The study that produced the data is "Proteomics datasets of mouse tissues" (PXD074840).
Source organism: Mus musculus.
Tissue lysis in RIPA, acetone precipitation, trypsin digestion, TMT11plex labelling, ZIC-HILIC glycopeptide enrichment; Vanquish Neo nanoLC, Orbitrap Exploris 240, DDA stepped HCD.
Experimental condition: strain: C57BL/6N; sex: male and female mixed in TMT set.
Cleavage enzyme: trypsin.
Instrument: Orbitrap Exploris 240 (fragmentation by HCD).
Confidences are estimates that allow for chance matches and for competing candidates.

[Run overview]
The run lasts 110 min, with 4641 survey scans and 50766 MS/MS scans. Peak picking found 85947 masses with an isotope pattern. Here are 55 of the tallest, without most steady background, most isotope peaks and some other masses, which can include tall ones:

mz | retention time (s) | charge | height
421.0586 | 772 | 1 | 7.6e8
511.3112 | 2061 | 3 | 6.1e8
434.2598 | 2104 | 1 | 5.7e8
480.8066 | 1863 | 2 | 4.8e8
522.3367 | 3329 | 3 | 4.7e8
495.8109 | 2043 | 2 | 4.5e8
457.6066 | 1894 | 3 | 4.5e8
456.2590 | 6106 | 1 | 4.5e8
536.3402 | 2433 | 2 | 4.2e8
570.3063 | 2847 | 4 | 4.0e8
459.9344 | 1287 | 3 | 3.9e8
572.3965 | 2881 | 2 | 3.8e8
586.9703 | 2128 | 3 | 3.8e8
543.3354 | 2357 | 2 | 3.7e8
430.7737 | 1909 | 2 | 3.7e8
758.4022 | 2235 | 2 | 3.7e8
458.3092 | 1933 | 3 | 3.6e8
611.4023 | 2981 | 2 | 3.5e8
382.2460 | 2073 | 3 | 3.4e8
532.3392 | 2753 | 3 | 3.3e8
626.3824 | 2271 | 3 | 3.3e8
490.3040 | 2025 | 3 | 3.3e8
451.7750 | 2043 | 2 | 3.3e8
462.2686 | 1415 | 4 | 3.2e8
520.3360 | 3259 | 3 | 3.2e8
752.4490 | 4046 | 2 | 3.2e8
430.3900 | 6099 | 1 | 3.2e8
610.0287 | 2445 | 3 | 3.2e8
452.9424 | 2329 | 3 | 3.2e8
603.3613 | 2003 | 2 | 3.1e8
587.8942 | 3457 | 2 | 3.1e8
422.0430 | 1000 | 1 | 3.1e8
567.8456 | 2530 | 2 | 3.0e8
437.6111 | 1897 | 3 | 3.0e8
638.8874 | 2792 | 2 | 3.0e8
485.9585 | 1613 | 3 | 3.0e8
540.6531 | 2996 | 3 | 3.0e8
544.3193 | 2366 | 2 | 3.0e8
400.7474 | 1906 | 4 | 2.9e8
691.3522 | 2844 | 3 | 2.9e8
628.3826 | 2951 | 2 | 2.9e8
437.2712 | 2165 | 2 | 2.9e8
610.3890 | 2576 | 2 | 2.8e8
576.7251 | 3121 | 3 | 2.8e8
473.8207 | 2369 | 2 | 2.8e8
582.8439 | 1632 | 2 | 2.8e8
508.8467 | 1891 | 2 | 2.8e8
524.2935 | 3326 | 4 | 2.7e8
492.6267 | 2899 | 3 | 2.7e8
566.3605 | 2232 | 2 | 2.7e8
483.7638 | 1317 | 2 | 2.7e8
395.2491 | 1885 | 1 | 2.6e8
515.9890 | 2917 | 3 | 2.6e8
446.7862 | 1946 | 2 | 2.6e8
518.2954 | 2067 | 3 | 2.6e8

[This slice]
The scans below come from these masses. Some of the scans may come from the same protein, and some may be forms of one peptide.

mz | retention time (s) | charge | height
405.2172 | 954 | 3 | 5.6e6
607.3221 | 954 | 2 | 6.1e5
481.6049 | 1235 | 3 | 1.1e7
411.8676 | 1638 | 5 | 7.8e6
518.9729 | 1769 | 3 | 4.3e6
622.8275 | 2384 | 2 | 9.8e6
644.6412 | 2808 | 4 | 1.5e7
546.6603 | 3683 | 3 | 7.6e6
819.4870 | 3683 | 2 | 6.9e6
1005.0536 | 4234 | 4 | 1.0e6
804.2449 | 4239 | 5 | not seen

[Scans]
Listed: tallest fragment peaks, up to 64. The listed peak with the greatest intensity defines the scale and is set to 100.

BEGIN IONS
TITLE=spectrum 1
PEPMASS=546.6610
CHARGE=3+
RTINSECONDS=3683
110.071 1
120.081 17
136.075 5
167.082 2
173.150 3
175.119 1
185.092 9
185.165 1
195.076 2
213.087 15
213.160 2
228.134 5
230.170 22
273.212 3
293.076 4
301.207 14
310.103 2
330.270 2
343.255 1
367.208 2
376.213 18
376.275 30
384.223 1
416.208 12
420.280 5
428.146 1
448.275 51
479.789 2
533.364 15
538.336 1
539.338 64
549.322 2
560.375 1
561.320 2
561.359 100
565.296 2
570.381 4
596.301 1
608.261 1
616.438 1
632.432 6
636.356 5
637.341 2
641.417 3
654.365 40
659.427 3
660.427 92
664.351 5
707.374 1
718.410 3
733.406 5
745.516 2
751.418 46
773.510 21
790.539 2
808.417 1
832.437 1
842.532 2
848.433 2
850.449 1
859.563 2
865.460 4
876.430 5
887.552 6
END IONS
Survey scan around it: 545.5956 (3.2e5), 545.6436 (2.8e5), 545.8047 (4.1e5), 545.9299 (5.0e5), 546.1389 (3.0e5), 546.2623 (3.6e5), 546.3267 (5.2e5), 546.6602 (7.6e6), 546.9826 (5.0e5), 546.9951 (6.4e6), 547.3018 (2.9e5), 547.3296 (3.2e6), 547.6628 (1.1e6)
Ranked matches:
* (tmt)-AFIVLNPDYK(tmt) (0.99)
Annotation:
120.081	imm F
136.075	imm Y
185.092	internal PD-CO
185.165	internal IV-CO
213.087	internal PD
213.160	internal IV
228.134	internal LN
230.170	tag ion
273.212	a1
301.207	b1
367.208	y4-H2O++
376.213	y4++
376.275	y1
420.280	a2
448.275	b2
533.364	a3
539.338	y2
561.359	b3
632.432	a4
636.356	y3-H2O
637.341	y3-NH3
654.365	y3
660.427	b4
733.406	y4-H2O
745.516	a5
751.418	y4
773.510	b5
848.433	y5-NH3
859.563	a6
865.460	y5
887.552	b6

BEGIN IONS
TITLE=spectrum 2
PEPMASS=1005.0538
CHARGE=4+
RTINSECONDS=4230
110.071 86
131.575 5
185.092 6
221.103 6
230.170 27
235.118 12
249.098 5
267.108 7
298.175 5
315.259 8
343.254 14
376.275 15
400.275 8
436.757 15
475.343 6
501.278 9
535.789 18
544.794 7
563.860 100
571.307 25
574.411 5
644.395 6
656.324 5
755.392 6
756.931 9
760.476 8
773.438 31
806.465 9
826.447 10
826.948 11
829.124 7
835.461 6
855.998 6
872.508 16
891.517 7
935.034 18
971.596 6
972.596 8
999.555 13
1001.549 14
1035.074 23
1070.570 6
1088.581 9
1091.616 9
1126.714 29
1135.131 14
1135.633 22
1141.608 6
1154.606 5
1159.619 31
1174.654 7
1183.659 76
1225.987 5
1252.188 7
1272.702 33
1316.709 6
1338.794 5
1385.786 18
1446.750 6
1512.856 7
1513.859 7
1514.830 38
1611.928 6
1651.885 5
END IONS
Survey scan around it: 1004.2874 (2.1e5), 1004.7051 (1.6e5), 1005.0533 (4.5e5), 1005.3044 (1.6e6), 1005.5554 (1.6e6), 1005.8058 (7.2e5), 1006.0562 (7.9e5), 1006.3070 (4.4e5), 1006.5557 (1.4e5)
Ranked matches:
* (tmt)-IGPFEVESALIEHPSIAESAVVSSPDPIRGEVVK(tmt) (0.99)
Annotation:
110.071	imm H
185.092	internal PS
230.170	tag ion
235.118	internal HP
249.098	internal EH-H2O
267.108	internal EH
298.175	internal PSI
315.259	a1
343.254	b1
376.275	y1
400.275	b2
475.343	y2
563.860	y8++
574.411	y3
644.395	b4
756.931	y12++
760.476	y5
773.438	b5
806.465	y13++
826.447	b13++
826.948	b13++ isotope
855.998	y14++
872.508	b6
891.517	y15++
935.034	y16++
999.555	y17++
1001.549	b7
1035.074	y18++
1070.570	b8-H2O
1088.581	b8
1091.616	y19++
1126.714	y8
1135.131	y20++
1135.633	y20++ isotope
1141.608	b9-H2O
1159.619	b9
1174.654	y21-H2O++
1183.659	y21++
1252.188	y22++
1272.702	b10
1316.709	y23++
1338.794	y10
1385.786	b11
1512.856	y12
1513.859	y12 isotope
1514.830	b12
1611.928	y13
1651.885	b13

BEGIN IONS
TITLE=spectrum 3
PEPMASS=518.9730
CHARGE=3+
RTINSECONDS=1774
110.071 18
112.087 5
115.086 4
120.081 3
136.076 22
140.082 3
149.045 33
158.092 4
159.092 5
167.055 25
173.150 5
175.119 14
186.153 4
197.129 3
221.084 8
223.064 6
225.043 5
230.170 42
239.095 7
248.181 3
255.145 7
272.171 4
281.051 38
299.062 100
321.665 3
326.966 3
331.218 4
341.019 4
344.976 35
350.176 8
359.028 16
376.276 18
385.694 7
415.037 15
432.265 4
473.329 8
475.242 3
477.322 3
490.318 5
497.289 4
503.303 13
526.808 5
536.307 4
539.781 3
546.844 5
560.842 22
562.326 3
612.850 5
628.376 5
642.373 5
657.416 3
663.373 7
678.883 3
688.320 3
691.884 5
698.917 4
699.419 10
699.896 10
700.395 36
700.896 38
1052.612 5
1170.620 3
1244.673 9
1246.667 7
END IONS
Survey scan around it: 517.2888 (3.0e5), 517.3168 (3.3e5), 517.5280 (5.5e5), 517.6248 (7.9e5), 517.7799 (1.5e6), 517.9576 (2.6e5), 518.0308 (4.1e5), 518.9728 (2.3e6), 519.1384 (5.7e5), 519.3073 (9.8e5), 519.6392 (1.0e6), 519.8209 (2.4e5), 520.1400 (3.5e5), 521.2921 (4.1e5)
Ranked matches:
* (tmt)-TTAPYK(tmt)YPR (0.99)
Annotation:
112.087	imm R-NH3
136.076	imm Y
158.092	y1-NH3
175.119	y1
230.170	tag ion
255.145	y2-NH3
272.171	y2
331.218	b1
432.265	b2
503.303	b3
526.808	y6++
560.842	b6++
562.326	y7++
612.850	y8++
642.373	b7++
1052.612	y6

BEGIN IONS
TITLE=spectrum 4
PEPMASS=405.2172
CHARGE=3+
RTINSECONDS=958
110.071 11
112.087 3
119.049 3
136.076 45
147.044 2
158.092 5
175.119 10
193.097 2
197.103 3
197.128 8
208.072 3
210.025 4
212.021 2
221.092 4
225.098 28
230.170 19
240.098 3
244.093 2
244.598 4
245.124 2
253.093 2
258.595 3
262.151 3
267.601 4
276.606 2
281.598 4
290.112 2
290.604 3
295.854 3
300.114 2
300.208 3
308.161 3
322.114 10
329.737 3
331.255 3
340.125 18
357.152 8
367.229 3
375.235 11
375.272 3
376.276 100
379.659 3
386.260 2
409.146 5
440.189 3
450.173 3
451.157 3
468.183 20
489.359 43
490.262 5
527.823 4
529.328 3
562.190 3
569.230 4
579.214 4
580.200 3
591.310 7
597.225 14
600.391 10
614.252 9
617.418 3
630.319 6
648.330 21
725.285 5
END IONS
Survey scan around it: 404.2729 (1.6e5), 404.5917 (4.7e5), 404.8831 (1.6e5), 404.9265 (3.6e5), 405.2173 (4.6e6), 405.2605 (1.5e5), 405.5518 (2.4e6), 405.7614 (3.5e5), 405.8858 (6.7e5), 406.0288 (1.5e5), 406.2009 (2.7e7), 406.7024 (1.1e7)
Ranked matches:
* SHDQEQLK(tmt) (0.99)
Annotation:
110.071	imm H
197.103	a2
225.098	b2
230.170	tag ion
244.093	internal DQ
253.093	internal HD
290.112	b5-H2O++
290.604	b5-NH3++
322.114	b3-H2O
340.125	b3
376.276	y1
440.189	a4
450.173	b4-H2O
451.157	b4-NH3
468.183	b4
489.359	y2
569.230	a5
579.214	b5-H2O
580.200	b5-NH3
597.225	b5
600.391	y3-NH3
617.418	y3
725.285	b6

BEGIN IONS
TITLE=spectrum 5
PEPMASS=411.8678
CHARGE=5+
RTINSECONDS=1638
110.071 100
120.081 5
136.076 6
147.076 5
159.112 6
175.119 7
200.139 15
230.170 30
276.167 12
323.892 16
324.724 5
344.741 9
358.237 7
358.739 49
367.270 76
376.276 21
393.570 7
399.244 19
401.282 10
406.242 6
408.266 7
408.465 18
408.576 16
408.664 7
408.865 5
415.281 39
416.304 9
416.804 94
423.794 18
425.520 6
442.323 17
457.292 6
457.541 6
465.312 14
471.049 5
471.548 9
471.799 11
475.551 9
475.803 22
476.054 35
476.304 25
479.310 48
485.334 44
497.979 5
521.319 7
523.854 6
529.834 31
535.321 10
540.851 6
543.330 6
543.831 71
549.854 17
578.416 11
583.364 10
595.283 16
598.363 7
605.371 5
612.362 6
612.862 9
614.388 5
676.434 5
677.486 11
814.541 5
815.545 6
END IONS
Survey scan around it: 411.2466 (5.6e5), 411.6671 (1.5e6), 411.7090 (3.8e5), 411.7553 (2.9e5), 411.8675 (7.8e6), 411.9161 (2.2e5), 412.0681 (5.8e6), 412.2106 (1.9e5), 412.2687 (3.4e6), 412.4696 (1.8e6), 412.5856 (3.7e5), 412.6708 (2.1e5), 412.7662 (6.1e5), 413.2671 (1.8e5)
Ranked matches:
* (tmt)-K(tmt)EIQEHVK(tmt)K(tmt) (0.99)
Annotation:
110.071	imm H
230.170	tag ion
323.892	y4+++
358.739	b2++
367.270	y2++
376.276	y1
408.266	parent-H2O^5
408.465	parent-NH3^5
408.576	b6+++
408.664	parent-NH3^5 isotope
408.865	parent-NH3^5 2nd isotope
415.281	b3++
416.804	y3++
479.310	b4++
485.334	y4++
535.321	b5-NH3++
540.851	y5-H2O++
543.831	b5++
549.854	y5++
605.371	y6-NH3++
612.362	b6++
612.862	b6++ isotope

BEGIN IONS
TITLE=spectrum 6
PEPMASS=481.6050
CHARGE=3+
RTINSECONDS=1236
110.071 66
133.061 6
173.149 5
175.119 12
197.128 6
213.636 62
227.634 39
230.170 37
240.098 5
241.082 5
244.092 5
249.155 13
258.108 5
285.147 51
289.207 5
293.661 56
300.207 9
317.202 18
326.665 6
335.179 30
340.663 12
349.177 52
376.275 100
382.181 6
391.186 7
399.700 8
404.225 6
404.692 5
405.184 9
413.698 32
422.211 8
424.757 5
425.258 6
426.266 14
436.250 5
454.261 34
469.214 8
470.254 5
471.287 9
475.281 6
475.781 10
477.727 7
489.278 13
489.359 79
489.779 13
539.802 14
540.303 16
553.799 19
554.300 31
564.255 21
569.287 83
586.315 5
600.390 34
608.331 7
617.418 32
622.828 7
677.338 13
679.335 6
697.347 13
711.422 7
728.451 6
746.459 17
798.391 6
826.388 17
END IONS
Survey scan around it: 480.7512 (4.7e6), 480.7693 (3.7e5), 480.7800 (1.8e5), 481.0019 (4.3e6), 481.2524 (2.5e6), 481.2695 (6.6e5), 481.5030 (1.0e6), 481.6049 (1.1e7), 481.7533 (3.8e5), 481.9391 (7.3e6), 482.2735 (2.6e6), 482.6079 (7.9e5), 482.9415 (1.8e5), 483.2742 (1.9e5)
Relative to scan 4, this peptide measures about 229.16 Da heavier. The peaks in common include scan 4's y1, y2 and y3. Shifted by that mass: that scan's b2 to 454.261, b3 to 569.287, b4 to 697.347, b5 to 826.388.
Ranked matches:
* (tmt)-SHDQEQLK(tmt) (0.99)
Annotation:
110.071	imm H
227.634	b2++
230.170	tag ion
240.098	internal QE-H2O
244.092	internal DQ
258.108	internal QE
285.147	b3++
289.207	a1
317.202	b1
340.663	b4-NH3++
349.177	b4++
376.275	y1
404.692	b5-H2O++
405.184	b5-NH3++
413.698	b5++
426.266	a2
436.250	b2-H2O
454.261	b2
469.214	b6-NH3++
477.727	b6++
489.359	y2
569.287	b3
600.390	y3-NH3
617.418	y3
679.335	b4-H2O
697.347	b4
728.451	y4-H2O
746.459	y4
798.391	a5
826.388	b5

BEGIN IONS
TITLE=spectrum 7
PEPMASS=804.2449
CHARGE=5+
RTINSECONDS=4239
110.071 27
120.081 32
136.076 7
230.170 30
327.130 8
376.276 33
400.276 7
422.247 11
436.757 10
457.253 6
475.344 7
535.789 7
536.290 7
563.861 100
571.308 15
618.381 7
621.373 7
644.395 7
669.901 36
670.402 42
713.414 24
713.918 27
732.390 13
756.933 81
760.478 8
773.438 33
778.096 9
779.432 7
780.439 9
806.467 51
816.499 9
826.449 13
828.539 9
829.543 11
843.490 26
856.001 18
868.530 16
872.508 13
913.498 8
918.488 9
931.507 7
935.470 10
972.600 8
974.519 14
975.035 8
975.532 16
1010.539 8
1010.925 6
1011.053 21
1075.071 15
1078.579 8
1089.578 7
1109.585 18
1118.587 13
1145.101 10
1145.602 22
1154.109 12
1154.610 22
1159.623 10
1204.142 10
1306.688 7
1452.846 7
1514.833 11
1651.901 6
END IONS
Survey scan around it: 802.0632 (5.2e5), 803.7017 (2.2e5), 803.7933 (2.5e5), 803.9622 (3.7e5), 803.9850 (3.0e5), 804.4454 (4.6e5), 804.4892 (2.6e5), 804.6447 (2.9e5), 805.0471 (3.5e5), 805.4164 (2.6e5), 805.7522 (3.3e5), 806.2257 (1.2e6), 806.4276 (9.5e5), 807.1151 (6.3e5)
Same neutral mass as scan 2, at another charge and at about the same time. The peaks in common include that scan's b13++, y1, y2, y5, y8++, y12++, y13++ and y14++.
Ranked matches:
* (tmt)-IGPFEVESALIEHPSIAESAVVSSPDPIRGEVVK(tmt) (0.99)
Annotation:
110.071	imm H
120.081	imm F
230.170	tag ion
376.276	y1
400.276	b2
475.344	y2
563.861	y8++
621.373	y9++
644.395	b4
669.901	y10++
670.402	y10++ isotope
713.414	y11++
713.918	y11++ isotope
756.933	y12++
760.478	y5
773.438	b5
806.467	y13++
826.449	b13++
856.001	y14++
872.508	b6
918.488	b15++
975.035	b16++
975.532	b16++ isotope
1075.071	b18++
1109.585	b19-H2O++
1118.587	b19++
1145.101	b20-H2O++
1145.602	b20-H2O++ isotope
1154.109	b20++
1154.610	b20++ isotope
1159.623	b9
1514.833	b12
1651.901	b13

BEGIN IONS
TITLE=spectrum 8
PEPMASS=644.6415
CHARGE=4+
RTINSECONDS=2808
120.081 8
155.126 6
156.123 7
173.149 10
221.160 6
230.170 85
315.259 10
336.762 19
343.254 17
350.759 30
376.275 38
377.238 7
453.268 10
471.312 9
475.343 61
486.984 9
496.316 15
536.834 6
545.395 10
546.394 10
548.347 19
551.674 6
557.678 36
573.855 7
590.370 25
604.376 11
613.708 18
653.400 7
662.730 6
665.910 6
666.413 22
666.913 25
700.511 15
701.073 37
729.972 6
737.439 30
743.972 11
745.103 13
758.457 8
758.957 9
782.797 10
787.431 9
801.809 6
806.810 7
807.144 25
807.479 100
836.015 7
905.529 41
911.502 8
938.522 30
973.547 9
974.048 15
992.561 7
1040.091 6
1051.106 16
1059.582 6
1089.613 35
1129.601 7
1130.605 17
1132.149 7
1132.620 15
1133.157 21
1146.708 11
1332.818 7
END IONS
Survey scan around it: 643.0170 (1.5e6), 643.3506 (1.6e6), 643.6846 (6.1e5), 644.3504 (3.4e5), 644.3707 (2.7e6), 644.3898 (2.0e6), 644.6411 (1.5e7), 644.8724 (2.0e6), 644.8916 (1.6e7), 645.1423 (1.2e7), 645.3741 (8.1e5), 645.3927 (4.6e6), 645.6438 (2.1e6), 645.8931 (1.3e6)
Ranked matches:
* (tmt)-IK(tmt)PGSMGK(tmt)PSPAFDVK(tmt) (0.99)
Annotation:
120.081	imm F
230.170	tag ion
315.259	a1
343.254	b1
350.759	b2++
376.275	y1
453.268	y6++
471.312	b5++
475.343	y2
496.316	b8+++
536.834	b6++
557.678	b10+++
590.370	y3
613.708	b12+++
662.730	b13+++
700.511	b2
701.073	b14+++
737.439	y4
743.972	b8++
745.103	y15+++
787.431	internal PGSMGK(tmt)
836.015	b10++
905.529	y6
938.522	y14++
992.561	y7
1051.106	b14++
1089.613	y8

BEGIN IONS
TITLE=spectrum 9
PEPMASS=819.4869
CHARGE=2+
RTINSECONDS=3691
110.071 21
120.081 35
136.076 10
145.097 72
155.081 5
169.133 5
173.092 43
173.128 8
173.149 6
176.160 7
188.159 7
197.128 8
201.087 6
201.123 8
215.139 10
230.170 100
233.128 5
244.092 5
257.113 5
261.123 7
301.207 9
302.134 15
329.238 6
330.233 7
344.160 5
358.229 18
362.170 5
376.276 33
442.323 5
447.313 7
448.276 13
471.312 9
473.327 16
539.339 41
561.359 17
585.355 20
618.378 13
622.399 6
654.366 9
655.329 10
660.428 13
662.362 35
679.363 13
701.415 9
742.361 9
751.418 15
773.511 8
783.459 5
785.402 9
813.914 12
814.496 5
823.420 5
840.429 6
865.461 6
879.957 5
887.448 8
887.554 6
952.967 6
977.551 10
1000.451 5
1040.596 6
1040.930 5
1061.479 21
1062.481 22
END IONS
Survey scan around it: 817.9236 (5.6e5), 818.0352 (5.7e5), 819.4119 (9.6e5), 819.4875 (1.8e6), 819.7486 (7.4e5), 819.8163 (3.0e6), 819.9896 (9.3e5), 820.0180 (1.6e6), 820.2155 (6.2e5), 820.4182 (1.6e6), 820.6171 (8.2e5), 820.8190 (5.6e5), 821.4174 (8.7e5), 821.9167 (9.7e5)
The same neutral mass as scan 1, in a different charge state and at about the same time. The peaks in common include scan 1's b4, b5, b6, y1, y2, y3, y4 and y5.
Ranked matches:
* (tmt)-AFIVLNPDYK(tmt) (0.99)
Annotation:
120.081	imm F
136.076	imm Y
230.170	tag ion
301.207	b1
376.276	y1
448.276	b2
539.339	y2
561.359	b3
654.366	y3
660.428	b4
751.418	y4
773.511	b5
865.461	y5
887.554	b6
Probable co-eluting peptide: (tmt)-YFDSFGDLSSASAIM(ox)GNAK(tmt), 3+, precursor 819.08. Ions: y2 447.313, y4 618.378, b3 655.329, b4 742.361, b7 1061.479

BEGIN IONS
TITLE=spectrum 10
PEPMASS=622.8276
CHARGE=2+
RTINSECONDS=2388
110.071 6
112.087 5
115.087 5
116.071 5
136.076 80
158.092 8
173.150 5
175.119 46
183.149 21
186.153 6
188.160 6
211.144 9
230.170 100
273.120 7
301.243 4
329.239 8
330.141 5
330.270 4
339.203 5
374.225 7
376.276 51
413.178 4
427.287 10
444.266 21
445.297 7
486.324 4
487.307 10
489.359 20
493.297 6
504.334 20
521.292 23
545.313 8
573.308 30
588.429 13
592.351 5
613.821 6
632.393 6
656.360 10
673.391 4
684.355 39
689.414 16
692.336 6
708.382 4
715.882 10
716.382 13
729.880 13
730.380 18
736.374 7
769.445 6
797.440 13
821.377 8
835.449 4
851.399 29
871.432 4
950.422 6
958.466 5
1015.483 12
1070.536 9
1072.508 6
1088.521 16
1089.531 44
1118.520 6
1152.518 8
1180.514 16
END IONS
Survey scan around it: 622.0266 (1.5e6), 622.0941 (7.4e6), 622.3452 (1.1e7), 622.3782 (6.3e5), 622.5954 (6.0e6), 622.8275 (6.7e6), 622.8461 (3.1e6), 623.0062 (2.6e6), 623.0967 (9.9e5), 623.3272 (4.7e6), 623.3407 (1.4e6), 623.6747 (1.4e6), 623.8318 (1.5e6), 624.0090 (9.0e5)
Ranked matches:
* (tmt)-GSFYITGDR (0.99)
Annotation:
112.087	imm R-NH3
136.076	imm Y
158.092	y1-NH3
175.119	y1
230.170	tag ion
273.120	y2-NH3
330.141	y3-NH3
374.225	b2
493.297	a3
521.292	b3
613.821	parent-H2O++
656.360	a4
684.355	b4
769.445	a5
797.440	b5
871.432	y7
958.466	y8
1070.536	b8
Probable co-eluting peptide: (tmt)-VDEYDYSK(tmt)PIQGQQK(tmt), 4+, precursor 622.09. Ions: y1 376.276, b2 444.266, y2 504.334, b3 573.308, y3 632.393, y4 689.414, b4 736.374, b5 851.399

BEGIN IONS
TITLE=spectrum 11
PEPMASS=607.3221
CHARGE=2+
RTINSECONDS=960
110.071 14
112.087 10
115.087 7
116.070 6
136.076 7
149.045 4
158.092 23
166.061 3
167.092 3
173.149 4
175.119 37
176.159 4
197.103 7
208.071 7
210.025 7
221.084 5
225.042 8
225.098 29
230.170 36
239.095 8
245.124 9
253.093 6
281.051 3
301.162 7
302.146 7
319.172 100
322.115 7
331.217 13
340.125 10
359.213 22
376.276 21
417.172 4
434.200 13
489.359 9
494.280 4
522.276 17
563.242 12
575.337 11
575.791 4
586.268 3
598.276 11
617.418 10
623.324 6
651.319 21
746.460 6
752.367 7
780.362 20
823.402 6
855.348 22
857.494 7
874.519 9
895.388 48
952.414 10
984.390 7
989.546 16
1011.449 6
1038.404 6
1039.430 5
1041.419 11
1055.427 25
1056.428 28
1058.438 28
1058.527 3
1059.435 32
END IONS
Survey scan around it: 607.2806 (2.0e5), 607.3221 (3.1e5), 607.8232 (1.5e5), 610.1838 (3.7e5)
Same neutral mass as scan 4, at another charge and at about the same time. Recurring here: that scan's b2, b3, y1, y2 and y3.
Ranked matches:
* SHDQEQLK(tmt) (0.99)
Annotation:
110.071	imm H
197.103	a2
225.098	b2
230.170	tag ion
322.115	b3-H2O
340.125	b3
376.276	y1
489.359	y2
617.418	y3
746.460	y4
857.494	y5-NH3
874.519	y5
989.546	y6

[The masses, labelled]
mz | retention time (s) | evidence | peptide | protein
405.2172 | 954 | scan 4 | SHDQEQLK(tmt) | Acsm3
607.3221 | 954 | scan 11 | SHDQEQLK(tmt) | Acsm3
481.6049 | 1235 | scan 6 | (tmt)-SHDQEQLK(tmt) | Acsm3
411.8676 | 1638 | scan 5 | (tmt)-K(tmt)EIQEHVK(tmt)K(tmt) | Acsm3
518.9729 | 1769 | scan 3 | (tmt)-TTAPYK(tmt)YPR | Acsm3
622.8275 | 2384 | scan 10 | (tmt)-GSFYITGDR | Acsm3
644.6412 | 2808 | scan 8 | (tmt)-IK(tmt)PGSMGK(tmt)PSPAFDVK(tmt) | Acsm3
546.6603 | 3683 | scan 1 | (tmt)-AFIVLNPDYK(tmt) | Acsm3
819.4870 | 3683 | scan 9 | (tmt)-AFIVLNPDYK(tmt) | Acsm3
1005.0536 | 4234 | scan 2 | (tmt)-IGPFEVESALIEHPSIAESAVVSSPDPIRGEVVK(tmt) | Acsm3
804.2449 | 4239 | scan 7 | (tmt)-IGPFEVESALIEHPSIAESAVVSSPDPIRGEVVK(tmt) | Acsm3

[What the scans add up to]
- Scans 1, 2, 3, 4, 5, 6, 7, 8, 9, 10 and 11: 7 peptides of Acyl-coenzyme A synthetase ACSM3, mitochondrial (Acsm3, Q3UNX5). These scans cover residues 387-402, 448-456 and 482-551 of its 580 residues.